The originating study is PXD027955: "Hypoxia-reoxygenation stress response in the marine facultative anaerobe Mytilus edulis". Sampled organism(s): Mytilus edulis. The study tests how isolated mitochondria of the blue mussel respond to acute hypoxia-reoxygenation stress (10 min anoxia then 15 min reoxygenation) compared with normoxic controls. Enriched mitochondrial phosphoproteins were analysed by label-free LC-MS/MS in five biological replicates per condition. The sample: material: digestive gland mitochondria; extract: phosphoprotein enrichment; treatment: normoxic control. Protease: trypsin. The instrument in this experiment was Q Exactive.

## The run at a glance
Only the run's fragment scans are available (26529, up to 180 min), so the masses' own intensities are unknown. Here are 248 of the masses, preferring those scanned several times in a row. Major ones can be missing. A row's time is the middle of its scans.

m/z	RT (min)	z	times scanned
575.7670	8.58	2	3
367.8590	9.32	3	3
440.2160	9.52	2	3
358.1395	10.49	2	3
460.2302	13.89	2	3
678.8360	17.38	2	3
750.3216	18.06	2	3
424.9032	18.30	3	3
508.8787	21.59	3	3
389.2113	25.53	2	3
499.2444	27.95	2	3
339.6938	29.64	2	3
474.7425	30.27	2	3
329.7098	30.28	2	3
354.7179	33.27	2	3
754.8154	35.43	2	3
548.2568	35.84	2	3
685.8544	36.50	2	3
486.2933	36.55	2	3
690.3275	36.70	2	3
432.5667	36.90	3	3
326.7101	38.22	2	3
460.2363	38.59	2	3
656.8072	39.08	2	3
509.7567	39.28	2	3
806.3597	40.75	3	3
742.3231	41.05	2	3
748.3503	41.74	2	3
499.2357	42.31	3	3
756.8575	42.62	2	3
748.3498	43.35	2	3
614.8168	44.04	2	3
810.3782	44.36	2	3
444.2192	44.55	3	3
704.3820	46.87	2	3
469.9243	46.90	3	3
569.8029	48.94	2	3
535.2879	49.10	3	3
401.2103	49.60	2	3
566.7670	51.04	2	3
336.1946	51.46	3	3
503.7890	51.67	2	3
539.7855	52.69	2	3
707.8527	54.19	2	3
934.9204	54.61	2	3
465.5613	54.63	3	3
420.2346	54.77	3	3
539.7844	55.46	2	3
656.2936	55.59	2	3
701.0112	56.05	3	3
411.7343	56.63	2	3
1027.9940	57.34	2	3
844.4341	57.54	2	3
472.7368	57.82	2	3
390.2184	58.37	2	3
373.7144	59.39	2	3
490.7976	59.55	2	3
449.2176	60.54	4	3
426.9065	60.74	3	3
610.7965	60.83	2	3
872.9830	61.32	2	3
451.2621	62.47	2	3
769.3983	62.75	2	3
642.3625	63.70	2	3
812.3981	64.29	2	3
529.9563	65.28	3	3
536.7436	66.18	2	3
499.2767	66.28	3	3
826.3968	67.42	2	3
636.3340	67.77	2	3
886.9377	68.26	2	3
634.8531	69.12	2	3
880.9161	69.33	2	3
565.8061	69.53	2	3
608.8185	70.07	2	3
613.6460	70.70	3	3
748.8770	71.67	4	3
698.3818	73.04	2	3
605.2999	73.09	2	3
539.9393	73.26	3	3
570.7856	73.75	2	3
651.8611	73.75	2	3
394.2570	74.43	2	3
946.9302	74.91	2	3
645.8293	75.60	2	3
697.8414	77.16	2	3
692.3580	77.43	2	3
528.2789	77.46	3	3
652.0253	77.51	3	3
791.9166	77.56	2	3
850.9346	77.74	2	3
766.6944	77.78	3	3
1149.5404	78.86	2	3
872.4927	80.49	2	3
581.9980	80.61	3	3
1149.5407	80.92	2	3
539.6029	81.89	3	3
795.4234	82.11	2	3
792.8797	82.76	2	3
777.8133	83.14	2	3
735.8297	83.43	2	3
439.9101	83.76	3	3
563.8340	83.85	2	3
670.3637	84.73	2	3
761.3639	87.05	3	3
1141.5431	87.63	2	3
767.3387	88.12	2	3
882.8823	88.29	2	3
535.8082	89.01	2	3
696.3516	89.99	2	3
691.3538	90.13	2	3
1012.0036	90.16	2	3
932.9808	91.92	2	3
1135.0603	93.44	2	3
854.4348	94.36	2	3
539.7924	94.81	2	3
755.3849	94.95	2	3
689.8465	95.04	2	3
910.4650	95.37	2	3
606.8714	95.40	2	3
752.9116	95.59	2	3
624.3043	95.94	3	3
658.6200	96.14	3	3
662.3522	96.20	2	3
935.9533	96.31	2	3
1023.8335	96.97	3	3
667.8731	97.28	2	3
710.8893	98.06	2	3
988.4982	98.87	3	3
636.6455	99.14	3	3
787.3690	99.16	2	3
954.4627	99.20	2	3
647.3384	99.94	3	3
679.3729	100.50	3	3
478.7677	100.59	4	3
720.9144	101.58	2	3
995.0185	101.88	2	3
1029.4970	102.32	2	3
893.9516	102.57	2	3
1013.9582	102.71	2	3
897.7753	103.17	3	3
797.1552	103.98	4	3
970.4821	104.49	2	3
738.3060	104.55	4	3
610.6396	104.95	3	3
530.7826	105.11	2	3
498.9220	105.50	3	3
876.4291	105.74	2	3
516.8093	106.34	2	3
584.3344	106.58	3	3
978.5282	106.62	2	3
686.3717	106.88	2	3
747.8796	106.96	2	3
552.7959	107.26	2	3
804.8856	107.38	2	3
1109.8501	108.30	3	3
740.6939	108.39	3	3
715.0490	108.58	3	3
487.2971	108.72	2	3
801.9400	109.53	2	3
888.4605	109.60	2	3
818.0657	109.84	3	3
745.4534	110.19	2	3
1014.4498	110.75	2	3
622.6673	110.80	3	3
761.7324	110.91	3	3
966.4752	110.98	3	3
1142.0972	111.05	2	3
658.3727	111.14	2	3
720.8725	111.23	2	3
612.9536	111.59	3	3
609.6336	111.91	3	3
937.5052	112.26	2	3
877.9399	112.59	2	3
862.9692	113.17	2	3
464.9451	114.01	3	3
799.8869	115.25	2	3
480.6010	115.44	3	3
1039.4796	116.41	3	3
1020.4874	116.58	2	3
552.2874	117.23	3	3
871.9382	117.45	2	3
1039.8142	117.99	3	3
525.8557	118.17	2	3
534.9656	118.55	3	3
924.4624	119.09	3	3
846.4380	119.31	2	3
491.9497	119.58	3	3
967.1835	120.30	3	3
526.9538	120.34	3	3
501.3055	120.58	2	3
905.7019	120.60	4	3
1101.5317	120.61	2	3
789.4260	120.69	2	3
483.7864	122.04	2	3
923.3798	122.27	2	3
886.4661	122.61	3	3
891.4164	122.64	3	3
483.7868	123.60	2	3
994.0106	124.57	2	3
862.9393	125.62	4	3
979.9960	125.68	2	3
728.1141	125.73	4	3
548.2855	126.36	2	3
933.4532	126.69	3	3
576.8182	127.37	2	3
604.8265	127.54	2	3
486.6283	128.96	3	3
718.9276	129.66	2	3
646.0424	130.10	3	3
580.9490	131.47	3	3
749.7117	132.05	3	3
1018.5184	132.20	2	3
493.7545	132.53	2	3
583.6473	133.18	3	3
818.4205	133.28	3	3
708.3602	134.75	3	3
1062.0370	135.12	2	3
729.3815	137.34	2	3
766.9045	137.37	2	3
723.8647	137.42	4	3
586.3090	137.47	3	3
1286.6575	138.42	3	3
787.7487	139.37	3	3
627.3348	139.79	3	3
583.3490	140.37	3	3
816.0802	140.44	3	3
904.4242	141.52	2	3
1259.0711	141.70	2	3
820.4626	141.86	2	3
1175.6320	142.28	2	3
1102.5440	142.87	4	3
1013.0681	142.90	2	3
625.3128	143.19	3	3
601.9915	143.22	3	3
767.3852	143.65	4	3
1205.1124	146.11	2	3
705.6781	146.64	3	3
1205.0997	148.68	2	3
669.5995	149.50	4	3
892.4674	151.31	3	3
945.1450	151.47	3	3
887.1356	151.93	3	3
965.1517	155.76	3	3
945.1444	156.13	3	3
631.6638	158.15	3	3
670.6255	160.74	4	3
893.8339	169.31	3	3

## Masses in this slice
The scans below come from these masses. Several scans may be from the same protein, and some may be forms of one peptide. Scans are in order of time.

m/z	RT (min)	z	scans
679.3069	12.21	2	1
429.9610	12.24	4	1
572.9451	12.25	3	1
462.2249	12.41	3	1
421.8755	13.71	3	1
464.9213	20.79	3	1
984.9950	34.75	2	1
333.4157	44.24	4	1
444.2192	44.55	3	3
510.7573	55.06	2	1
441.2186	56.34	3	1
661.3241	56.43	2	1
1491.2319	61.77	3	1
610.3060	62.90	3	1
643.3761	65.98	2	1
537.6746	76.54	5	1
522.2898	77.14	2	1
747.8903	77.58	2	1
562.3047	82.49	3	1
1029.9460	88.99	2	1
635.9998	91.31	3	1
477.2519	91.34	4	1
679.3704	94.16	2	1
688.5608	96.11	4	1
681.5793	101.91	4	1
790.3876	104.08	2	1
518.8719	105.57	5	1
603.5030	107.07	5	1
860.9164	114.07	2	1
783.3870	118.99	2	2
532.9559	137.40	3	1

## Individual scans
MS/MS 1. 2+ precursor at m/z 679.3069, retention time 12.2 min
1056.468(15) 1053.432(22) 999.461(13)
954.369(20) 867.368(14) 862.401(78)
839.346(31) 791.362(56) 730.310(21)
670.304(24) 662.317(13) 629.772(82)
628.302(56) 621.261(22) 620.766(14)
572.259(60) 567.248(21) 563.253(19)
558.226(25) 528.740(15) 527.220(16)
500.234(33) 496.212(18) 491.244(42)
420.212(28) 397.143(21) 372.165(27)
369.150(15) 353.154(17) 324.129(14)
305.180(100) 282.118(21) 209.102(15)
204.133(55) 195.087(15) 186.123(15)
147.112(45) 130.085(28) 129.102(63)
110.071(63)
Matched peaks: [(147.11, "y(1) +K"), (204.13, "y(2) +G"), (305.18, "y(3) +T"), (491.24, "y(5) +AD"), (628.30, "y(6) +H"), (791.36, "y(7) +Y"), (862.40, "y(8) +A"), (999.46, "y(9) +H"), (500.23, "y(9)++"), (528.74, "y(10)++ +G"), (572.26, "y(11)++ +S"), (629.77, "y(12)++ +N[+0.9840]"), (496.21, "b(5)"), (567.25, "b(6) +A"), (730.31, "b(7) +Y"), (867.37, "b(8) +H"), (1053.43, "b(10) +AD"), (527.22, "b(10)++"), (129.10, "y(1)-H2O"), (130.09, "y(1)-NH3"), (186.12, "y(2)-H2O"), (563.25, "y(11)-H2O++"), (620.77, "y(12)-H2O++"), (621.26, "y(12)-NH3++"), (670.30, "parent-H2O++"), (195.09, "internal-GH"), (209.10, "internal-HA"), (282.12, "internal-SGH"), (324.13, "internal-HAD"), (353.15, "internal-SGHA"), (372.17, "internal-HAY"), (397.14, "internal-N[+0.9840]SGH"), (110.07, "immonium H")]
Possible peptides:
#1 VN[+0.9840]SGHAYHADTGK - 0.99
Source protein: a variant or close relative of Heavy metal-binding protein HIP (P83425)

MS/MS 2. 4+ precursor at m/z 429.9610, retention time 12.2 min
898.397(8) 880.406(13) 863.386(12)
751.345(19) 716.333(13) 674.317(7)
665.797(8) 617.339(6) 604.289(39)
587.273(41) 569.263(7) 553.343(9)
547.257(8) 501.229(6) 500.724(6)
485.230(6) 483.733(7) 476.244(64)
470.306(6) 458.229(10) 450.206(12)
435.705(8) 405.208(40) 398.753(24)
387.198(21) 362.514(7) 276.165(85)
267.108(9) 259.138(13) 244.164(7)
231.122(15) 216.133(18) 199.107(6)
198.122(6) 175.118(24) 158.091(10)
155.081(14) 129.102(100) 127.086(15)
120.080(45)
Matched peaks: [(175.12, "y(1) +R"), (276.17, "y(2) +T"), (405.21, "y(3) +E"), (476.24, "y(4) +A"), (880.41, "y(7) +EFQ"), (674.32, "y(11)++"), (751.35, "y(13)++ +GP"), (216.13, "b(2) +SK"), (483.73, "b(9)++"), (158.09, "y(1)-NH3"), (259.14, "y(2)-NH3"), (387.20, "y(3)-H2O"), (458.23, "y(4)-H2O"), (587.27, "y(5)-NH3"), (863.39, "y(7)-NH3"), (500.72, "y(8)-NH3++"), (665.80, "y(11)-NH3++"), (198.12, "b(2)-H2O"), (199.11, "b(2)-NH3"), (127.09, "internal-GP-CO"), (155.08, "internal-GP"), (267.11, "internal-HE"), (120.08, "immonium F"), (501.23, "y(8)-NH3++ 13C")]
Possible peptides:
#1 SKGPSDKHEFQAETR - 0.98
Source protein: TRAP1 (MEDL_12079, A0A8S3QNR0)

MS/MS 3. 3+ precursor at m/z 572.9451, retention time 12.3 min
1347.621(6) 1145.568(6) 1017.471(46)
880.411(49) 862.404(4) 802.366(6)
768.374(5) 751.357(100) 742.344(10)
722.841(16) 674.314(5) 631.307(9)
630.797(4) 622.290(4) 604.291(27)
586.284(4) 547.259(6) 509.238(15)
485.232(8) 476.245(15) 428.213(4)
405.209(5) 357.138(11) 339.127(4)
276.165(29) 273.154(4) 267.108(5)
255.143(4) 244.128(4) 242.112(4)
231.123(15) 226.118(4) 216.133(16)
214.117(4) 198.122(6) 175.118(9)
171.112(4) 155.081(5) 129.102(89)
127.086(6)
The same neutral mass as scan 2, in a different charge state and at about the same time. The peaks in common include scan 2's b(2), y(1), y(2), y(3), y(4), y(7), y(11)++ and y(13)++.
Matched peaks: [(175.12, "y(1) +R"), (276.17, "y(2) +T"), (405.21, "y(3) +E"), (476.25, "y(4) +A"), (880.41, "y(7) +EFQ"), (1017.47, "y(8) +H"), (509.24, "y(8)++"), (1145.57, "y(9) +K"), (630.80, "y(10)++ +D"), (1347.62, "y(11) +S"), (674.31, "y(11)++"), (722.84, "y(12)++ +P"), (751.36, "y(13)++ +G"), (216.13, "b(2) +SK"), (273.15, "b(3) +G"), (862.40, "y(7)-H2O"), (622.29, "y(10)-NH3++"), (742.34, "y(13)-H2O++"), (198.12, "b(2)-H2O"), (255.14, "b(3)-H2O"), (127.09, "internal-GP-CO"), (155.08, "internal-GP"), (242.11, "internal-GPS"), (244.13, "internal-DK"), (267.11, "internal-HE"), (357.14, "internal-GPSD"), (428.21, "internal-PSDK")]
Possible peptides:
#1 SKGPSDKHEFQAETR - 0.98
Source protein: TRAP1 (MEDL_12079, A0A8S3QNR0)

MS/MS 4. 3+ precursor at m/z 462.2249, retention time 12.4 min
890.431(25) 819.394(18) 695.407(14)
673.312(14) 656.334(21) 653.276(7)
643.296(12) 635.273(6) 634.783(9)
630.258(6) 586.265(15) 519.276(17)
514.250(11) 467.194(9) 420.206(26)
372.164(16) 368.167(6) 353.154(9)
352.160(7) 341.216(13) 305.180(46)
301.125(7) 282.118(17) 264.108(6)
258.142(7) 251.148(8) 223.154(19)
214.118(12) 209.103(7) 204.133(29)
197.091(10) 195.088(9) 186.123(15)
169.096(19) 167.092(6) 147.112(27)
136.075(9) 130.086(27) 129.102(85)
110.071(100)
Matched peaks: [(147.11, "y(1) +K"), (204.13, "y(2) +G"), (305.18, "y(3) +T"), (420.21, "y(4) +D"), (519.28, "y(5) +V"), (656.33, "y(6) +H"), (819.39, "y(7) +Y"), (890.43, "y(8) +A"), (514.25, "y(9)++ +H"), (643.30, "y(12)++ +NSG"), (214.12, "b(2) +VN"), (129.10, "y(1)-H2O"), (130.09, "y(1)-NH3"), (634.78, "y(12)-NH3++"), (197.09, "b(2)-NH3"), (186.12, "a(2)"), (167.09, "internal-GH-CO"), (195.09, "internal-GH"), (209.10, "internal-HA"), (264.11, "internal-SGH-H2O"), (282.12, "internal-SGH"), (352.16, "internal-HVD"), (353.15, "internal-SGHA"), (372.16, "internal-HAY"), (110.07, "immonium H"), (136.08, "immonium Y")]
Possible peptides:
#1 VNSGHAYHVDTGK - 0.99
Source protein: a variant or close relative of Heavy metal-binding protein HIP (P83425)

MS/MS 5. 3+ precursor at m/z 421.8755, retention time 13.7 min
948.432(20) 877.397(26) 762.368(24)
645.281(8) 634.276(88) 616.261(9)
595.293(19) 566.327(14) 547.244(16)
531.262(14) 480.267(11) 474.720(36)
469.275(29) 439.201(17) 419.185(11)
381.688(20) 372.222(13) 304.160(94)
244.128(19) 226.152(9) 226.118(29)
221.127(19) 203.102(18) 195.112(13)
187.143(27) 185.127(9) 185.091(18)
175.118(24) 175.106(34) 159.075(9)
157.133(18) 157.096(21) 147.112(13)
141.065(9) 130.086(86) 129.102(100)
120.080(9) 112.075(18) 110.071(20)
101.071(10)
Matched peaks: [(175.12, "y(1) +R"), (304.16, "y(2) +E"), (419.19, "y(3) +D"), (547.24, "y(4) +Q"), (634.28, "y(5) +S"), (762.37, "y(6) +K"), (381.69, "y(6)++"), (877.40, "y(7) +D"), (439.20, "y(7)++"), (948.43, "y(8) +A"), (474.72, "y(8)++"), (531.26, "y(9)++ +L"), (203.10, "b(2) +TT"), (616.26, "y(5)-H2O"), (185.09, "b(2)-H2O"), (175.11, "a(2)"), (157.13, "internal-LA-CO"), (185.13, "internal-LA"), (244.13, "internal-DK"), (101.07, "immonium Q")]
Possible peptides:
#1 TTLADKSQDER - 0.99
Source protein: TRAP1 (MEDL_12079, A0A8S3QNR0)

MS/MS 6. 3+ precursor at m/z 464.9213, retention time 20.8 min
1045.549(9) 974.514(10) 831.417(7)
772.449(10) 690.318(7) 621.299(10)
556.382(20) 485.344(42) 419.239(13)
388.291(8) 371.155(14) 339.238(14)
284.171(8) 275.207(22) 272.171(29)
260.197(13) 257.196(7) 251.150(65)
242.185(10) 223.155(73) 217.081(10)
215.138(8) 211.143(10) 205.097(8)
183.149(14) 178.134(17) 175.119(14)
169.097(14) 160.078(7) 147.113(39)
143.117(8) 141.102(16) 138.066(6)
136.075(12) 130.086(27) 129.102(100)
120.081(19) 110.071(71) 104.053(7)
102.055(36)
Matched peaks: [(147.11, "y(1) +K"), (275.21, "y(2) +K"), (388.29, "y(3) +L"), (485.34, "y(4) +P"), (556.38, "y(5) +A"), (772.45, "y(7) +SE"), (974.51, "y(9) +SD"), (1045.55, "y(10) +A"), (251.15, "b(2) +HI"), (419.24, "b(4) +PA"), (621.30, "b(6) +SD"), (129.10, "y(1)-H2O"), (130.09, "y(1)-NH3"), (257.20, "y(2)-H2O"), (690.32, "b(7)-H2O"), (223.16, "a(2)"), (141.10, "internal-PA-CO"), (169.10, "internal-PA"), (183.15, "internal-IP-CO"), (211.14, "internal-IP"), (217.08, "internal-SE"), (242.19, "internal-LK"), (339.24, "internal-PLK"), (371.16, "internal-PASD"), (102.06, "immonium E"), (110.07, "immonium H")]
Possible peptides:
#1 HIPASDSEAPLKK - 0.99
Source protein: SLC5A6 (MEDL_13597, A0A8S3QQM6)

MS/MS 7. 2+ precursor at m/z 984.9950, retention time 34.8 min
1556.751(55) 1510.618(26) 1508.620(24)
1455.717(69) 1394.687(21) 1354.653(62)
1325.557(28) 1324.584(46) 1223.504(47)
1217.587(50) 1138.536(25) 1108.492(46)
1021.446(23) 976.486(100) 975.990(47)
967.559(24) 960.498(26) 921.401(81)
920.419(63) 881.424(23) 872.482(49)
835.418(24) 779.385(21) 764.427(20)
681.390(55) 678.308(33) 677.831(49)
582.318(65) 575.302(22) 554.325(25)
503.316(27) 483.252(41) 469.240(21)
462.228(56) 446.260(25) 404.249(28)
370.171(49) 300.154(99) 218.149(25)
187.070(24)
Matched peaks: [(218.15, "y(2) +AK"), (446.26, "y(4) +EV"), (575.30, "y(5) +E"), (960.50, "y(8) +EQK"), (1217.59, "y(10) +EQ"), (1354.65, "y(11) +H"), (677.83, "y(11)++"), (1455.72, "y(12) +T"), (1556.75, "y(13) +T"), (835.42, "y(14)++ +I"), (187.07, "b(2) +EG"), (300.15, "b(3) +I"), (881.42, "b(8)"), (1138.54, "b(10) +QE"), (1394.69, "b(12) +QK"), (975.99, "parent-H2O++"), (976.49, "parent-NH3++")]
Possible peptides:
#1 EGIITTHEQEQKEEVAK - 0.99
Source protein: TRAP1 (MEDL_12079, A0A8S3QNR0)

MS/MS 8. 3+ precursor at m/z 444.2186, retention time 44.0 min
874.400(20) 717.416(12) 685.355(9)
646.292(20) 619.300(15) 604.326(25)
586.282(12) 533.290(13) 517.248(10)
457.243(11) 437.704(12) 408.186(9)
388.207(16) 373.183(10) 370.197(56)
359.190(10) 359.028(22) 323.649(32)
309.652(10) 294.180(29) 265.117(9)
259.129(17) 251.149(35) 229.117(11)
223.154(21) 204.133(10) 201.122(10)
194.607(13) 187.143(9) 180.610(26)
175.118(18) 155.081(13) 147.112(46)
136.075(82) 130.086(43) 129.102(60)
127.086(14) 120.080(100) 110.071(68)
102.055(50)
Matched peaks: [(147.11, "y(1) +K"), (294.18, "y(2) +F"), (457.24, "y(3) +Y"), (586.28, "y(4) +E"), (685.36, "y(5) +V"), (251.15, "b(2) +HL"), (388.21, "b(3) +H"), (194.61, "b(3)++"), (517.25, "b(4) +E"), (259.13, "b(4)++"), (646.29, "b(5) +E"), (323.65, "b(5)++"), (373.18, "b(6)++ +V"), (874.40, "b(7) +E"), (437.70, "b(7)++"), (129.10, "y(1)-H2O"), (130.09, "y(1)-NH3"), (370.20, "b(3)-H2O"), (223.15, "a(2)"), (201.12, "internal-EV-CO"), (229.12, "internal-EV"), (102.06, "immonium E"), (110.07, "immonium H"), (120.08, "immonium F"), (136.08, "immonium Y")]
Possible peptides:
#1 HLHEEVEYFK - 0.99
Source protein: a variant or close relative of Heavy metal-binding protein HIP (P83425)

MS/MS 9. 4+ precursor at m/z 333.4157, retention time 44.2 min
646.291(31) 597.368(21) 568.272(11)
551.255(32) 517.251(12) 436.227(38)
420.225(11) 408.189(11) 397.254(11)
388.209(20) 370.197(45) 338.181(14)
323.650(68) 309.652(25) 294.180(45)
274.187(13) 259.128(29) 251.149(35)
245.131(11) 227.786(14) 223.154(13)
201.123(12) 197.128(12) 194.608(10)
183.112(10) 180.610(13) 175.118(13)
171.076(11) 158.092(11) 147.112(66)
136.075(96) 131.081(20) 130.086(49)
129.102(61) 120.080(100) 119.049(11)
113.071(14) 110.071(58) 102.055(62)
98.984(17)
Same neutral mass as scan 8, in a different charge state and at about the same time. Shared peaks include that scan's b(3), b(3)++, b(4), b(4)++, b(5), b(5)++, y(1) and y(2).
Matched peaks: [(147.11, "y(1) +K"), (294.18, "y(2) +F"), (251.15, "b(2) +HL"), (388.21, "b(3) +H"), (194.61, "b(3)++"), (517.25, "b(4) +E"), (259.13, "b(4)++"), (646.29, "b(5) +E"), (323.65, "b(5)++"), (129.10, "y(1)-H2O"), (130.09, "y(1)-NH3"), (568.27, "y(4)-H2O"), (370.20, "b(3)-H2O"), (223.15, "a(2)"), (102.06, "immonium E"), (110.07, "immonium H"), (120.08, "immonium F"), (136.08, "immonium Y")]
Possible peptides:
#1 HLHEEVEYFK - 0.99
Source protein: a variant or close relative of Heavy metal-binding protein HIP (P83425)

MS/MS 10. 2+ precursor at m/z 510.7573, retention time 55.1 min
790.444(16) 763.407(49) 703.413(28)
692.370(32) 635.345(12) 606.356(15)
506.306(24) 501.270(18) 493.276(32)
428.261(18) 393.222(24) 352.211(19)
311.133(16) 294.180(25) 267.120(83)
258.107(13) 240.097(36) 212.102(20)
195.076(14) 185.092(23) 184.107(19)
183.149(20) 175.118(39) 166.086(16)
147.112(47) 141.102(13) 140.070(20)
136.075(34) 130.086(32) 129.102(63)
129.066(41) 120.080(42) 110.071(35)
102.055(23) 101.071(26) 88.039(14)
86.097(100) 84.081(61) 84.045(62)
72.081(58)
Matched peaks: [(175.12, "y(1) +R"), (393.22, "y(3) +AF"), (506.31, "y(4) +I"), (635.35, "y(5) +E"), (692.37, "y(6) +G"), (763.41, "y(7) +A"), (258.11, "b(2) +EQ"), (240.10, "b(2)-H2O"), (311.13, "b(3)-H2O"), (102.06, "a(1)"), (84.05, "immonium E-H2O"), (86.10, "immonium L/I"), (101.07, "immonium Q"), (120.08, "immonium F")]
Possible peptides:
#1 EQAGEIAFR - 0.99
Source protein: Uncharacterized protein (MEDL_4383, A0A8S3PY65)

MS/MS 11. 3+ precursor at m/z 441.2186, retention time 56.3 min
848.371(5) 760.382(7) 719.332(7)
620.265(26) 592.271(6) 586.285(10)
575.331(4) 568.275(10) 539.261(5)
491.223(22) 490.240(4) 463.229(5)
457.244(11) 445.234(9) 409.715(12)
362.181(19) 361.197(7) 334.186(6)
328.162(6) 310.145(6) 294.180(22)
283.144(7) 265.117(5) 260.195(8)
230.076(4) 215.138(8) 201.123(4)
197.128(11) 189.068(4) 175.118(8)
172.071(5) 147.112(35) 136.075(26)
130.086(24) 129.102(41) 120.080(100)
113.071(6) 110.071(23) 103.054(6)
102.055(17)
Matched peaks: [(147.11, "y(1) +K"), (294.18, "y(2) +F"), (457.24, "y(3) +Y"), (586.29, "y(4) +E"), (129.10, "y(1)-H2O"), (130.09, "y(1)-NH3"), (568.28, "y(4)-H2O"), (361.20, "b(3)-H2O"), (362.18, "b(3)-NH3"), (490.24, "b(4)-H2O"), (491.22, "b(4)-NH3"), (620.27, "b(5)-NH3"), (310.15, "b(5)-H2O++"), (719.33, "b(6)-NH3"), (848.37, "b(7)-NH3"), (102.06, "immonium E"), (110.07, "immonium H"), (120.08, "immonium F"), (136.08, "immonium Y")]
Possible peptides:
#1 QLHEEVEYFK - 0.90
Source protein: Heavy metal-binding protein HIP (P83425)

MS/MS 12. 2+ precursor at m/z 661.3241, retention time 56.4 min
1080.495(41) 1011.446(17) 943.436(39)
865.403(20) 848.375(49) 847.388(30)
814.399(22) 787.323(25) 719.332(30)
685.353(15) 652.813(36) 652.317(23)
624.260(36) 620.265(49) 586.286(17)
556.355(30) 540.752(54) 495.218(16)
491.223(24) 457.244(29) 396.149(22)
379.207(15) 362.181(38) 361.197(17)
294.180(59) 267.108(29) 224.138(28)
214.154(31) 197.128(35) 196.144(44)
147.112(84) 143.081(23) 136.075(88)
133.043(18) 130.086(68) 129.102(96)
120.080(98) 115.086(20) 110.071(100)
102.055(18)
Same neutral mass as scan 11, in a different charge state and at about the same time. The peaks in common include that scan's y(1), y(2), y(3) and y(4).
Matched peaks: [(147.11, "y(1) +K"), (294.18, "y(2) +F"), (457.24, "y(3) +Y"), (586.29, "y(4) +E"), (685.35, "y(5) +V"), (814.40, "y(6) +E"), (943.44, "y(7) +E"), (1080.50, "y(8) +H"), (540.75, "y(8)++"), (379.21, "b(3) +QLH"), (865.40, "b(7)"), (129.10, "y(1)-H2O"), (130.09, "y(1)-NH3"), (224.14, "b(2)-H2O"), (361.20, "b(3)-H2O"), (362.18, "b(3)-NH3"), (491.22, "b(4)-NH3"), (620.27, "b(5)-NH3"), (719.33, "b(6)-NH3"), (847.39, "b(7)-H2O"), (848.38, "b(7)-NH3"), (1011.45, "b(8)-NH3"), (214.15, "a(2)"), (652.32, "parent-H2O++"), (652.81, "parent-NH3++"), (267.11, "internal-HE"), (396.15, "internal-HEE"), (495.22, "internal-HEEV"), (102.06, "immonium E"), (110.07, "immonium H"), (120.08, "immonium F"), (136.08, "immonium Y")]
Possible peptides:
#1 QLHEEVEYFK - 0.99
Source protein: Heavy metal-binding protein HIP (P83425)

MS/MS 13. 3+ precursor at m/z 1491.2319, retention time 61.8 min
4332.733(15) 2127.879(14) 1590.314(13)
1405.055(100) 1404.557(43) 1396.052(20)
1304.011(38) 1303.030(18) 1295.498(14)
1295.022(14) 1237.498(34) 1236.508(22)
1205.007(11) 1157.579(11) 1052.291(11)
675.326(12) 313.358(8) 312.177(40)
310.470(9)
Matched peaks: none made
Possible peptides: no reliable match

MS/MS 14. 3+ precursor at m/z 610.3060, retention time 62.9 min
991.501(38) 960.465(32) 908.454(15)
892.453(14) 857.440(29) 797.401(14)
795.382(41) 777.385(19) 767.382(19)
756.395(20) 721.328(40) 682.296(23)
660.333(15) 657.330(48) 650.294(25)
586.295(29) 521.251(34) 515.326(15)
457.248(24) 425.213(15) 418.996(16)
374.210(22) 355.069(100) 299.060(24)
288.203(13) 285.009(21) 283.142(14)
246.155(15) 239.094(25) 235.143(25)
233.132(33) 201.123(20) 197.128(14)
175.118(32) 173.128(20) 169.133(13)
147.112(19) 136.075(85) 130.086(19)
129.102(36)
Matched peaks: [(175.12, "y(1) +R"), (246.16, "y(2) +A"), (374.21, "y(4) +GA"), (521.25, "y(5) +M[+15.9949]"), (650.29, "y(6) +E"), (721.33, "y(7) +A"), (201.12, "b(2) +LS"), (425.21, "b(4) +SH"), (682.30, "b(6) +PC[+57.0215]"), (795.38, "b(7) +I"), (908.45, "b(8) +I"), (457.25, "y(5)-CH4SO"), (586.30, "y(6)-CH4SO"), (657.33, "y(7)-CH4SO"), (756.40, "y(8)-CH4SO"), (857.44, "y(9)-CH4SO"), (991.50, "b(9)-H2O"), (173.13, "a(2)"), (767.38, "a(7)")]
Possible peptides:
#1 LSSHPC[+57.0215]IITVAEM[+15.9949]GAAR - 0.99
Source protein: TRAP1 (MEDL_12079, A0A8S3QNR0)

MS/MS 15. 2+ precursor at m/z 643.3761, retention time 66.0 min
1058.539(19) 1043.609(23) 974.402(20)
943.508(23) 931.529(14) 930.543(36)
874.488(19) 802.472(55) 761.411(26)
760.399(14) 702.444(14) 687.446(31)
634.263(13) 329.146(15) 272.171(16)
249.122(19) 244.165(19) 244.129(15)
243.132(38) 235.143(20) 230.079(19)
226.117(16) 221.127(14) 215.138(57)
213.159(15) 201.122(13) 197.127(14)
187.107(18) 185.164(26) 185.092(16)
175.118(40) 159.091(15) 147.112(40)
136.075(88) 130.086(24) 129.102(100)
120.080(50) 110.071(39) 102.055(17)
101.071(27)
Matched peaks: [(147.11, "y(1) +K"), (687.45, "y(6)"), (802.47, "y(7) +D"), (1043.61, "y(9) +LQ"), (243.13, "b(2) +EL"), (129.10, "y(1)-H2O"), (130.09, "y(1)-NH3"), (102.06, "a(1)"), (215.14, "a(2)"), (101.07, "immonium Q")]
Possible peptides:
#1 ELLQDSALIRK - 0.99
Source protein: TRAP1 (MEDL_12079, A0A8S3QNR0)

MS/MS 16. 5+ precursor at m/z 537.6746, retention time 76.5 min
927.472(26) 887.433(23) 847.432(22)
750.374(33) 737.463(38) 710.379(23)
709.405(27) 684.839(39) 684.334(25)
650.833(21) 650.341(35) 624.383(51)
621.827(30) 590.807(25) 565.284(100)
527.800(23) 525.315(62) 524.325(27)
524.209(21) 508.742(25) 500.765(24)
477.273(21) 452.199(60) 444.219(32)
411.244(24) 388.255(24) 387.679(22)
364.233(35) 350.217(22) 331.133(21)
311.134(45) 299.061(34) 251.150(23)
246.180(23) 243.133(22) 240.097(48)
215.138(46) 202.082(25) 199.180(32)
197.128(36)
Matched peaks: [(388.26, "y(3) +LQK"), (525.32, "y(4) +H"), (624.38, "y(5) +V"), (737.46, "y(6) +I"), (477.27, "y(8)++ +SE"), (364.23, "b(3) +IIH"), (750.37, "b(7)"), (887.43, "b(8) +H"), (444.22, "b(8)++"), (500.77, "b(9)++ +L"), (565.28, "b(10)++ +E"), (621.83, "b(11)++ +L"), (650.34, "b(12)++ +G"), (684.33, "y(12)-H2O++"), (684.84, "y(12)-NH3++"), (199.18, "a(2)"), (202.08, "internal-SN"), (215.14, "internal-LE-CO"), (243.13, "internal-LE"), (251.15, "internal-IH"), (350.22, "internal-IVH")]
Possible peptides:
#1 IIHADAEHLELGC[+57.0215]ASNSEIVHLQK - 0.99
Source protein: Heavy metal-binding protein HIP (P83425)

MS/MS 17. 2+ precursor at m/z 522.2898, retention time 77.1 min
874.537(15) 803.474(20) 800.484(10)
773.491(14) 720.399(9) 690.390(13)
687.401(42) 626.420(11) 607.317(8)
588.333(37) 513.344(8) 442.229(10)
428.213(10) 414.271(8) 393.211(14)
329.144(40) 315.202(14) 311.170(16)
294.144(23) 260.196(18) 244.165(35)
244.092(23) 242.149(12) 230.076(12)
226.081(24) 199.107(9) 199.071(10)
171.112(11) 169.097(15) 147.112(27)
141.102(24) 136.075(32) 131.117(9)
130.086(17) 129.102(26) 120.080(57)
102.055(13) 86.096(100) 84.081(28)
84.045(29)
Matched peaks: [(147.11, "y(1) +K"), (260.20, "y(2) +I"), (588.33, "y(5) +NDV"), (687.40, "y(6) +V"), (800.48, "y(7) +I"), (244.09, "b(2) +EN"), (129.10, "y(1)-H2O"), (130.09, "y(1)-NH3"), (226.08, "b(2)-H2O"), (102.06, "a(1)"), (329.14, "internal-VND"), (428.21, "internal-VNDV"), (442.23, "internal-IVND"), (84.05, "immonium E-H2O"), (84.08, "immonium K-NH3"), (86.10, "immonium L/I")]
Possible peptides:
#1 ENIVNDVIK - 0.99
Source protein: TRAP1 (MEDL_12079, A0A8S3QNR0)
Further peaks fit a co-eluting peptide: APTFLVVAPK (2+, m/z 521.81): b(2) 169.10, y(2) 244.17, y(3) 315.20, y(4) 414.27, y(6) 626.42, y(7) 773.49, y(8) 874.54

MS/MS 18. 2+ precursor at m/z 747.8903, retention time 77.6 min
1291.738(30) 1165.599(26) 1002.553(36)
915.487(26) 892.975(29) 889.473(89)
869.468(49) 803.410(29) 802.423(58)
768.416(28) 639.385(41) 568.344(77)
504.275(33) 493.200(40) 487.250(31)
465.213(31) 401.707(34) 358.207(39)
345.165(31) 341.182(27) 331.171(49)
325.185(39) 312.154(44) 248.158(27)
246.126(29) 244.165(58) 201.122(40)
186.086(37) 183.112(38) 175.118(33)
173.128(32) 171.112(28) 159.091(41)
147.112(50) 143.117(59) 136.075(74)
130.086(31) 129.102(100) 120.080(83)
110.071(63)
Matched peaks: [(147.11, "y(1) +K"), (248.16, "y(2) +T"), (504.28, "y(4) +QQ"), (889.47, "y(8)"), (1002.55, "y(9) +L"), (201.12, "b(2) +LS"), (129.10, "y(1)-H2O"), (130.09, "y(1)-NH3"), (358.21, "y(3)-H2O"), (487.25, "y(4)-NH3"), (183.11, "b(2)-H2O"), (312.15, "b(3)-H2O"), (173.13, "a(2)"), (136.08, "immonium Y")]
Possible peptides:
#1 LSEYLSNAIQQTK - 0.99
Source protein: RUN domain-containing protein 3A,RUN domain-containing protein 3B (MEDL_37965, A0A8S3SVL1)

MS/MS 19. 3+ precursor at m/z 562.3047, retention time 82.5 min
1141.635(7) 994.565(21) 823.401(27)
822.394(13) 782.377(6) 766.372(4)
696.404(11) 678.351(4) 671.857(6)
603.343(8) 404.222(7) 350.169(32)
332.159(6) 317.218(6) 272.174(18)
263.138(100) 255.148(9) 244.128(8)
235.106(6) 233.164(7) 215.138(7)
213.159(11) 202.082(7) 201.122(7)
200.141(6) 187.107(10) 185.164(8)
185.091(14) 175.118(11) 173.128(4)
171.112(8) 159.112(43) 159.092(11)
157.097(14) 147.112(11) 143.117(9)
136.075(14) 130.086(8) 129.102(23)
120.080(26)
Matched peaks: [(147.11, "y(1) +K"), (317.22, "y(3) +GI"), (159.11, "y(3)++"), (696.40, "y(6) +HLE"), (994.57, "y(9) +GIQ"), (1141.64, "y(10) +F"), (671.86, "y(12)++ +SN"), (187.11, "b(2) +SV"), (244.13, "b(3) +G"), (129.10, "y(1)-H2O"), (130.09, "y(1)-NH3"), (404.22, "y(7)-NH3++"), (120.08, "immonium F")]
Possible peptides:
#1 SVGVSNFGIQHLEGIK - 0.99
Source protein: NADP-dependent oxidoreductase domain-containing protein (MEDL_53667, A0A8S3U6I8)

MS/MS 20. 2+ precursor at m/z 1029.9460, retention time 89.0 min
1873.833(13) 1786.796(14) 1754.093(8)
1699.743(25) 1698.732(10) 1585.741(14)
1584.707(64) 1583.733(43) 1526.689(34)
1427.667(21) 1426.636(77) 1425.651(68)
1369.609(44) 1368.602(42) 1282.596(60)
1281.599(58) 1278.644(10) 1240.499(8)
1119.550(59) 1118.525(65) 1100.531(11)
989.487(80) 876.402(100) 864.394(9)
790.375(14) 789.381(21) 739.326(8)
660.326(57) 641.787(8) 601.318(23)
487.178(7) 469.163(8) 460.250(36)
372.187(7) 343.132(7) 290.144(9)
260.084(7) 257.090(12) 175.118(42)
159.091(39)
Matched peaks: [(175.12, "y(1) +R"), (290.14, "y(2) +D"), (460.25, "y(4) +AV"), (660.33, "y(6) +AE"), (789.38, "y(7) +E"), (876.40, "y(8) +S"), (989.49, "y(9) +L"), (1118.53, "y(10) +E"), (1281.60, "y(11) +Y"), (1368.60, "y(12) +S"), (1425.65, "y(13) +G"), (1526.69, "y(14) +T"), (1583.73, "y(15) +G"), (1698.73, "y(16) +D"), (372.19, "y(3)-NH3"), (1100.53, "y(10)-H2O"), (159.09, "immonium W"), (1282.60, "y(11) 13C"), (1369.61, "y(12) 13C")]
Possible peptides:
#1 WSSDGTGSYELSEAEAVDR - 0.99
Source protein: TRAP1 (MEDL_12079, A0A8S3QNR0)

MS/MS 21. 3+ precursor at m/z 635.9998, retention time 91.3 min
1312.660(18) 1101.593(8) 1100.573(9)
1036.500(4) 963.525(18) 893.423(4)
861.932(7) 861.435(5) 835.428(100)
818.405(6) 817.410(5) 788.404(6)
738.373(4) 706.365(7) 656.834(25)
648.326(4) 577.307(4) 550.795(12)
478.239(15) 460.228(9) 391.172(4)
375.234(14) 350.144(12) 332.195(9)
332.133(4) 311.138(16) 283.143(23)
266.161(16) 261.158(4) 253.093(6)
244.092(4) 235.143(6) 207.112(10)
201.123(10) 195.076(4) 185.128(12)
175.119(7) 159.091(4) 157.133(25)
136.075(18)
Matched peaks: [(175.12, "y(1) +R"), (375.23, "y(3) +LS"), (738.37, "y(6) +TFD"), (835.43, "y(7) +P"), (963.53, "y(8) +K"), (1100.57, "y(9) +H"), (550.80, "y(9)++"), (1312.66, "y(11) +PD"), (656.83, "y(11)++"), (706.37, "y(12)++ +V"), (861.44, "y(14)++ +FY"), (185.13, "b(2) +AL"), (332.20, "b(3) +F"), (817.41, "y(7)-H2O"), (818.41, "y(7)-NH3"), (648.33, "y(11)-NH3++"), (788.40, "b(7)-H2O"), (157.13, "a(2)"), (201.12, "internal-LS"), (253.09, "internal-DH"), (261.16, "internal-LF"), (266.16, "internal-HK"), (283.14, "internal-FY-CO"), (311.14, "internal-FY"), (350.14, "internal-PDH"), (478.24, "internal-PDHK"), (136.08, "immonium Y"), (861.93, "y(14)++ 13C")]
Possible peptides:
#1 ALFYVPDHKPTFDLSR - 0.99
Source protein: TRAP1 (MEDL_12079, A0A8S3QNR0)

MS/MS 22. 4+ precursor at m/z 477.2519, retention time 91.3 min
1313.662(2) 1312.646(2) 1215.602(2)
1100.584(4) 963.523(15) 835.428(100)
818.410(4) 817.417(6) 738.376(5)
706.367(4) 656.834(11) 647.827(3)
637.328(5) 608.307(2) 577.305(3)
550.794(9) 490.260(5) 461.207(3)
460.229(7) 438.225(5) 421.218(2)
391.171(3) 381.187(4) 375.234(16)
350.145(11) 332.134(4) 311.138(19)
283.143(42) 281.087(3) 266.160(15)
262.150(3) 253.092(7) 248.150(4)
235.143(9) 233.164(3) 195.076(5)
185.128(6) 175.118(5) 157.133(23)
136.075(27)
Same neutral mass as scan 21, in a different charge state and at about the same time. Recurring here: that scan's y(3), y(6), y(7), y(8), y(9), y(9)++, y(11)++ and y(12)++.
Matched peaks: [(175.12, "y(1) +R"), (262.15, "y(2) +S"), (375.23, "y(3) +L"), (490.26, "y(4) +D"), (637.33, "y(5) +F"), (738.38, "y(6) +T"), (835.43, "y(7) +P"), (963.52, "y(8) +K"), (1100.58, "y(9) +H"), (550.79, "y(9)++"), (1215.60, "y(10) +D"), (608.31, "y(10)++"), (656.83, "y(11)++ +P"), (438.23, "y(11)+++"), (706.37, "y(12)++ +V"), (185.13, "b(2) +AL"), (817.42, "y(7)-H2O"), (647.83, "y(11)-H2O++"), (157.13, "a(2)"), (253.09, "internal-DH"), (266.16, "internal-HK"), (283.14, "internal-FY-CO"), (311.14, "internal-FY"), (350.15, "internal-PDH"), (381.19, "internal-DHK"), (136.08, "immonium Y")]
Possible peptides:
#1 ALFYVPDHKPTFDLSR - 0.99
Source protein: TRAP1 (MEDL_12079, A0A8S3QNR0)

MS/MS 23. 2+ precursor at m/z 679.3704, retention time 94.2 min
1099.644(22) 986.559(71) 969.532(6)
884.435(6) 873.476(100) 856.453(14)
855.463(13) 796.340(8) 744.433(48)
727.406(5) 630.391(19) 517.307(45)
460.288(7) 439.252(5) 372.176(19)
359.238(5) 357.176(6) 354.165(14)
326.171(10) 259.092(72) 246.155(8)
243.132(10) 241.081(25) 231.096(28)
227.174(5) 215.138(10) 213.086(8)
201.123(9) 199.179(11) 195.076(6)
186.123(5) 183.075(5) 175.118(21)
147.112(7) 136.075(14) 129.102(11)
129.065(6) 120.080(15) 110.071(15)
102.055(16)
Matched peaks: [(175.12, "y(1) +R"), (246.16, "y(2) +A"), (359.24, "y(3) +I"), (460.29, "y(4) +T"), (517.31, "y(5) +G"), (630.39, "y(6) +L"), (744.43, "y(7) +N"), (873.48, "y(8) +E"), (986.56, "y(9) +I"), (1099.64, "y(10) +I"), (259.09, "b(2) +EE"), (372.18, "b(3) +I"), (727.41, "y(7)-NH3"), (855.46, "y(8)-H2O"), (856.45, "y(8)-NH3"), (969.53, "y(9)-NH3"), (241.08, "b(2)-H2O"), (354.17, "b(3)-H2O"), (102.06, "a(1)"), (231.10, "a(2)"), (199.18, "internal-II-CO"), (215.14, "internal-TI"), (227.17, "internal-II"), (243.13, "internal-EI"), (357.18, "internal-IEN")]
Possible peptides:
#1 EEIIENLGTIAR - 0.99
Source protein: TRAP1 (MEDL_12079, A0A8S3QNR0)

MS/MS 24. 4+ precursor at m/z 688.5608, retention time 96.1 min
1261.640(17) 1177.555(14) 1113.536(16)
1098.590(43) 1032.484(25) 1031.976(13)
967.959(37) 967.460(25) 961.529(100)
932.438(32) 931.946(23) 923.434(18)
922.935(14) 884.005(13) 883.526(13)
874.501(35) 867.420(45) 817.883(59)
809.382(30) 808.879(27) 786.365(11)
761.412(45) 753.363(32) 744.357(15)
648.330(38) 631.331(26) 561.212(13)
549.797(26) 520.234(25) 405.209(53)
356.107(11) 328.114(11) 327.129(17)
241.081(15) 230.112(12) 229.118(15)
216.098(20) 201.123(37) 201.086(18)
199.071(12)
Matched peaks: [(405.21, "y(3) +TER"), (520.23, "y(4) +D"), (648.33, "y(5) +K"), (761.41, "y(6) +I"), (874.50, "y(7) +I"), (961.53, "y(8) +S"), (1098.59, "y(9) +H"), (549.80, "y(9)++"), (1261.64, "y(10) +Y"), (631.33, "y(10)++"), (753.36, "y(12)++ +ED"), (817.88, "y(13)++ +E"), (867.42, "y(14)++ +V"), (931.95, "y(15)++ +E"), (967.46, "y(16)++ +A"), (1031.98, "y(17)++ +E"), (216.10, "b(2) +NT"), (561.21, "b(5) +EDT"), (744.36, "y(12)-H2O++"), (808.88, "y(13)-H2O++"), (922.94, "y(15)-H2O++"), (923.43, "y(15)-NH3++"), (199.07, "b(2)-NH3"), (327.13, "b(3)-H2O"), (328.11, "b(3)-NH3"), (201.09, "internal-EA"), (201.12, "internal-SI"), (229.12, "internal-EV"), (230.11, "internal-TQ"), (809.38, "y(13)-H2O++ 13C"), (967.96, "y(16)++ 13C"), (1032.48, "y(17)++ 13C")]
Possible peptides:
#1 NTEDTQEAEVEEDYHSIIKDTER - 0.99
Source protein: TRAP1 (MEDL_12079, A0A8S3QNR0)

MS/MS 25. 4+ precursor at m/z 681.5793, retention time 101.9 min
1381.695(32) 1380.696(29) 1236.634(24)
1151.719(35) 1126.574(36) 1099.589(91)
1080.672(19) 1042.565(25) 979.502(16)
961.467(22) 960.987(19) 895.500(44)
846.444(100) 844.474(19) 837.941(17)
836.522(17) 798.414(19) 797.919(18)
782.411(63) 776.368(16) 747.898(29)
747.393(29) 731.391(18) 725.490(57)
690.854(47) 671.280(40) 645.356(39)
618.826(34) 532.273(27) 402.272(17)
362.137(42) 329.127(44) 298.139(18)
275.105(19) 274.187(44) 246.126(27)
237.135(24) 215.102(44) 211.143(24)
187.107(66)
Matched peaks: [(274.19, "y(2) +VR"), (532.27, "y(4) +EE"), (645.36, "y(5) +L"), (782.41, "y(6) +H"), (895.50, "y(7) +I"), (1042.57, "y(8) +F"), (1099.59, "y(9) +G"), (1236.63, "y(10) +H"), (618.83, "y(10)++"), (1380.70, "y(12) +GS"), (690.85, "y(12)++"), (747.39, "y(13)++ +L"), (797.92, "y(14)++ +T"), (846.44, "y(15)++ +P"), (960.99, "y(17)++ +ND"), (215.10, "b(2) +DV"), (362.14, "b(3) +M[+15.9949]"), (837.94, "y(15)-NH3++"), (298.14, "b(3)-CH4SO"), (187.11, "a(2)"), (329.13, "internal-PAC[+57.0215]"), (671.28, "internal-PAC[+57.0215]LND"), (747.90, "y(13)++ 13C"), (798.41, "y(14)++ 13C"), (1381.70, "y(12) 13C")]
Possible peptides:
#1 DVM[+15.9949]PAC[+57.0215]LNDPTLGSHGFIHLEEVR - 0.99
Source protein: EPHX4 (MEDL_55303, A0A8S3ULQ1)

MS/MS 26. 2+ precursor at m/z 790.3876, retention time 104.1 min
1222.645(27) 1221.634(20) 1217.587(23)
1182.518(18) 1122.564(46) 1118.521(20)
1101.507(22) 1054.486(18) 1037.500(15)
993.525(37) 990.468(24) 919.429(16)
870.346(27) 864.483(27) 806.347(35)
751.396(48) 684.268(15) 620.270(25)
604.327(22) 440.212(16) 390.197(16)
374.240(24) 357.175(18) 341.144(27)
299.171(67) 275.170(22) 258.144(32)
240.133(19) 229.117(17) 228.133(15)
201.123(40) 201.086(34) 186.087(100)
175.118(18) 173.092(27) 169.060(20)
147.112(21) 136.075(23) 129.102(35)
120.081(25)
Matched peaks: [(147.11, "y(1) +K"), (275.17, "y(2) +Q"), (390.20, "y(3) +D"), (684.27, "y(5) +M[+15.9949]M[+15.9949]"), (870.35, "y(6) +W"), (1182.52, "y(9) +QAL"), (186.09, "b(2) +AN"), (299.17, "b(3) +I"), (129.10, "y(1)-H2O"), (258.14, "y(2)-NH3"), (620.27, "y(5)-CH4SO"), (806.35, "y(6)-CH4SO"), (919.43, "y(7)-CH4SO"), (990.47, "y(8)-CH4SO"), (1118.52, "y(9)-CH4SO"), (1217.59, "y(10)-CH4SO"), (169.06, "b(2)-NH3")]
Possible peptides:
#1 ANIVQALWM[+15.9949]M[+15.9949]DQK - 0.99
Source protein: TRAP1 (MEDL_12079, A0A8S3QNR0)

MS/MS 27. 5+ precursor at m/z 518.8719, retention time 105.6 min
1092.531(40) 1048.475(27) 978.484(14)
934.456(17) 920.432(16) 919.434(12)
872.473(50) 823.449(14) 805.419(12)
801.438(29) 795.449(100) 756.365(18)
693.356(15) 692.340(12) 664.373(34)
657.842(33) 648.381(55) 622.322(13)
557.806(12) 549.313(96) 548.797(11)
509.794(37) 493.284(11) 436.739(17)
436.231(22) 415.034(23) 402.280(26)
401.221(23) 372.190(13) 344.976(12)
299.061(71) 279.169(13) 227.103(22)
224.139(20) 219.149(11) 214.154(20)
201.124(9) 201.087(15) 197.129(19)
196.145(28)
Matched peaks: [(402.28, "y(3) +KVR"), (664.37, "y(5) +FD"), (801.44, "y(6) +H"), (401.22, "y(6)++"), (872.47, "y(7) +A"), (436.74, "y(7)++"), (493.28, "y(8)++ +I"), (557.81, "y(9)++ +E"), (622.32, "y(10)++ +E"), (657.84, "y(11)++ +A"), (693.36, "y(12)++ +A"), (978.48, "b(9)"), (1092.53, "b(10) +N"), (548.80, "y(9)-H2O++")]
Possible peptides:
#1 SAELTHPIENIAAEEIAHFDKVR - 0.99
Source protein: a variant or close relative of Heavy metal-binding protein HIP (P83425)

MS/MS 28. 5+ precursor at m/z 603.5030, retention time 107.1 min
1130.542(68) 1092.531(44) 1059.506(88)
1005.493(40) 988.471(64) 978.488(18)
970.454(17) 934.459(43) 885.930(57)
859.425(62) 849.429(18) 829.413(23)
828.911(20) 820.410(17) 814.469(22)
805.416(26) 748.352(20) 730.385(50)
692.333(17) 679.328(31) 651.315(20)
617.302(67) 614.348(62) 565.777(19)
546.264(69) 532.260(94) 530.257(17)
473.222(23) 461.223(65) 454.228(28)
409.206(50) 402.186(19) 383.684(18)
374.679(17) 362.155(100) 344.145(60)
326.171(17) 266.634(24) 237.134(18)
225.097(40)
Matched peaks: [(409.21, "y(3) +FDK"), (546.26, "y(4) +H"), (617.30, "y(5) +A"), (730.39, "y(6) +I"), (859.43, "y(7) +E"), (988.47, "y(8) +E"), (1059.51, "y(9) +A"), (530.26, "y(9)++"), (1130.54, "y(10) +A"), (565.78, "y(10)++"), (225.10, "b(2) +SH"), (362.16, "b(3) +H"), (461.22, "b(4) +V"), (532.26, "b(5) +A"), (266.63, "b(5)++"), (679.33, "b(6) +F"), (383.68, "b(7)++ +S"), (828.91, "b(15)++"), (885.93, "b(16)++ +N"), (970.45, "y(8)-H2O"), (344.15, "b(3)-H2O"), (748.35, "b(7)-H2O"), (374.68, "b(7)-H2O++"), (237.13, "internal-HV"), (454.23, "internal-PIEN"), (829.41, "b(15)++ 13C")]
Possible peptides:
#1 SHHVAFSAELTHPIENIAAEEIAHFDK - 0.99
Source protein: a variant or close relative of Heavy metal-binding protein HIP (P83425)

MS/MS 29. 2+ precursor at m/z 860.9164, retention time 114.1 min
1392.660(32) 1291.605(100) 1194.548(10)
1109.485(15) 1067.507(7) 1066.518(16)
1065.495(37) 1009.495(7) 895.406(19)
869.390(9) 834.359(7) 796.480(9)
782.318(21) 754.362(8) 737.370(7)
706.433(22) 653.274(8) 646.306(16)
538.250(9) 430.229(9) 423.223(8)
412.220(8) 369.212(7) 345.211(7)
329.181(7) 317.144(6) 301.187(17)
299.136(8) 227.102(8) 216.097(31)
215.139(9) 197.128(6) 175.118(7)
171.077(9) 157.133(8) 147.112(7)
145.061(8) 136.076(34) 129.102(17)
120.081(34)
Matched peaks: [(147.11, "y(1) +K"), (423.22, "y(3) +FE"), (538.25, "y(4) +D"), (653.27, "y(5) +D"), (782.32, "y(6) +E"), (895.41, "y(7) +I"), (1194.55, "y(10) +EGL"), (1291.61, "y(11) +P"), (646.31, "y(11)++"), (1392.66, "y(12) +T"), (145.06, "b(2) +SG"), (216.10, "b(3) +A"), (329.18, "b(4) +I"), (430.23, "b(5) +T"), (129.10, "y(1)-H2O"), (412.22, "b(5)-H2O"), (301.19, "a(4)"), (197.13, "internal-IT-H2O"), (215.14, "internal-IT"), (227.10, "internal-PE"), (120.08, "immonium F")]
Possible peptides:
#1 SGAITPEGLIEDDFEK - 0.99
Source protein: Uncharacterized protein (MEDL_4383, A0A8S3PY65)

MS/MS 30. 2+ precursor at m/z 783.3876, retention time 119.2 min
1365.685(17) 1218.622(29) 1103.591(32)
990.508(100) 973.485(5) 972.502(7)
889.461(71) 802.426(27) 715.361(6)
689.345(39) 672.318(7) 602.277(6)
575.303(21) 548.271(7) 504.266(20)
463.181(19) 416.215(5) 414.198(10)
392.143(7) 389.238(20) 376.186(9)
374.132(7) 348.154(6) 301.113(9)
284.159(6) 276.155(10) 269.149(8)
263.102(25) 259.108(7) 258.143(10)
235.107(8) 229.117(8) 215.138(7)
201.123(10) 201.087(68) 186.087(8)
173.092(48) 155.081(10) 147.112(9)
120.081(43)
Matched peaks: [(147.11, "y(1) +K"), (276.16, "y(2) +E"), (389.24, "y(3) +L"), (504.27, "y(4) +D"), (575.30, "y(5) +A"), (689.35, "y(6) +N"), (802.43, "y(7) +L"), (889.46, "y(8) +S"), (990.51, "y(9) +T"), (1103.59, "y(10) +L"), (1218.62, "y(11) +D"), (1365.69, "y(12) +F"), (201.09, "b(2) +AE"), (348.15, "b(3) +F"), (463.18, "b(4) +D"), (258.14, "y(2)-H2O"), (672.32, "y(6)-NH3"), (972.50, "y(9)-H2O"), (973.49, "y(9)-NH3"), (173.09, "a(2)"), (186.09, "internal-NA"), (201.12, "internal-SL"), (215.14, "internal-LT"), (229.12, "internal-DL"), (235.11, "internal-FD-CO"), (263.10, "internal-FD"), (301.11, "internal-NAD"), (374.13, "internal-EFD-H2O"), (376.19, "internal-FDL"), (392.14, "internal-EFD"), (414.20, "internal-LNAD"), (416.22, "internal-TSLN"), (120.08, "immonium F")]
Possible peptides:
#1 AEFDLTSLNADLEK - 0.99
Source protein: Heavy metal-binding protein HIP (P83425)

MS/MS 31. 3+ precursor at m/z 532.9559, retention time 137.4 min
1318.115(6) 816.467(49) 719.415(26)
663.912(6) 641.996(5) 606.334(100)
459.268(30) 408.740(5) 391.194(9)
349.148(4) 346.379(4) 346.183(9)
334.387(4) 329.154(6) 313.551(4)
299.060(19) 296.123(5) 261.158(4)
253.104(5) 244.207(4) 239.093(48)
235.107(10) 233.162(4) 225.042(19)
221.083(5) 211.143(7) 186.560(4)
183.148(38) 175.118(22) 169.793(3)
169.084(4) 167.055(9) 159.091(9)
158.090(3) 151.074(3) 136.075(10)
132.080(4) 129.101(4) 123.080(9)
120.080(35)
Matched peaks: [(175.12, "y(1) +R"), (346.18, "y(3) +NG"), (459.27, "y(4) +L"), (606.33, "y(5) +F"), (719.42, "y(6) +I"), (816.47, "y(7) +P"), (408.74, "y(7)++"), (158.09, "y(1)-NH3"), (329.15, "y(3)-NH3"), (183.15, "internal-PI-CO"), (211.14, "internal-PI"), (261.16, "internal-FL"), (349.15, "internal-SNF"), (120.08, "immonium F"), (136.08, "immonium Y")]
Possible peptides:
#1 YSNFLGVPIFLNGR - 0.90
Source protein: TRAP1 (MEDL_12079, A0A8S3QNR0)

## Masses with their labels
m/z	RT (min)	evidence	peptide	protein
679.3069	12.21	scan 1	VN[+0.9840]SGHAYHADTGK	a variant or close relative of Heavy metal-binding protein HIP (P83425)
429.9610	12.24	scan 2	SKGPSDKHEFQAETR	TRAP1 (A0A8S3QNR0)
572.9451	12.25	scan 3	SKGPSDKHEFQAETR	TRAP1 (A0A8S3QNR0)
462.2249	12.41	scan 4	VNSGHAYHVDTGK	a variant or close relative of Heavy metal-binding protein HIP (P83425)
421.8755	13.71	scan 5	TTLADKSQDER	TRAP1 (A0A8S3QNR0)
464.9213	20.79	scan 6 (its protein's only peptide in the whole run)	HIPASDSEAPLKK	SLC5A6 (A0A8S3QQM6) (rests on one peptide)
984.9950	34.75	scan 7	EGIITTHEQEQKEEVAK	TRAP1 (A0A8S3QNR0)
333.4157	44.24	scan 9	HLHEEVEYFK	a variant or close relative of Heavy metal-binding protein HIP (P83425)
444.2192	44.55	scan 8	HLHEEVEYFK	a variant or close relative of Heavy metal-binding protein HIP (P83425)
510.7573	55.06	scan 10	EQAGEIAFR	Uncharacterized protein (A0A8S3PY65)
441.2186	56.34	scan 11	QLHEEVEYFK	Heavy metal-binding protein HIP (P83425)
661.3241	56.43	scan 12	QLHEEVEYFK	Heavy metal-binding protein HIP (P83425)
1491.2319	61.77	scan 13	no label	-
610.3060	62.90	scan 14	LSSHPC[+57.0215]IITVAEM[+15.9949]GAAR	TRAP1 (A0A8S3QNR0)
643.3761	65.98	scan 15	ELLQDSALIRK	TRAP1 (A0A8S3QNR0)
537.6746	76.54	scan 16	IIHADAEHLELGC[+57.0215]ASNSEIVHLQK	Heavy metal-binding protein HIP (P83425)
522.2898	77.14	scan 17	ENIVNDVIK	TRAP1 (A0A8S3QNR0)
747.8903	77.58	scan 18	LSEYLSNAIQQTK	RUN domain-containing protein 3A,RUN domain-containing protein 3B (A0A8S3SVL1)
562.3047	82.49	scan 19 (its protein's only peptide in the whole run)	SVGVSNFGIQHLEGIK	NADP-dependent oxidoreductase domain-containing protein (A0A8S3U6I8) (rests on one peptide)
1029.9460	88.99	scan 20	WSSDGTGSYELSEAEAVDR	TRAP1 (A0A8S3QNR0)
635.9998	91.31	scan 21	ALFYVPDHKPTFDLSR	TRAP1 (A0A8S3QNR0)
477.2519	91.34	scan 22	ALFYVPDHKPTFDLSR	TRAP1 (A0A8S3QNR0)
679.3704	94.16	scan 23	EEIIENLGTIAR	TRAP1 (A0A8S3QNR0)
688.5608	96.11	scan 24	NTEDTQEAEVEEDYHSIIKDTER	TRAP1 (A0A8S3QNR0)
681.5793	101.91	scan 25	DVM[+15.9949]PAC[+57.0215]LNDPTLGSHGFIHLEEVR	EPHX4 (A0A8S3ULQ1)
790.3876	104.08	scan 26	ANIVQALWM[+15.9949]M[+15.9949]DQK	TRAP1 (A0A8S3QNR0)
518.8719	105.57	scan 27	SAELTHPIENIAAEEIAHFDKVR	a variant or close relative of Heavy metal-binding protein HIP (P83425)
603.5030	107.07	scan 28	SHHVAFSAELTHPIENIAAEEIAHFDK	a variant or close relative of Heavy metal-binding protein HIP (P83425)
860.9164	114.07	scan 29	SGAITPEGLIEDDFEK	Uncharacterized protein (A0A8S3PY65)
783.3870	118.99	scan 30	AEFDLTSLNADLEK	Heavy metal-binding protein HIP (P83425)
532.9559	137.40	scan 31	YSNFLGVPIFLNGR	TRAP1 (A0A8S3QNR0)

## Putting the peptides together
- Scans 1, 4, 8, 9, 11, 12, 16, 27, 28 and 30: 8 peptides of Heavy metal-binding protein HIP (P83425) or of its close relatives.
- Scans 2, 3, 5, 7, 14, 15, 17, 20, 21, 22, 23, 24, 26 and 31: 12 peptides of TRAP1 (MEDL_12079, A0A8S3QNR0). These scans cover residues 75-112, 186-197, 252-270, 288-296, 298-311, 313-325, 362-377, 423-433, 470-486, 621-637 and 642-652 of its 733 residues.
- Scans 10 and 29: 2 peptides of Uncharacterized protein (MEDL_4383, A0A8S3PY65). These scans cover residues 80-104 of its 162 residues.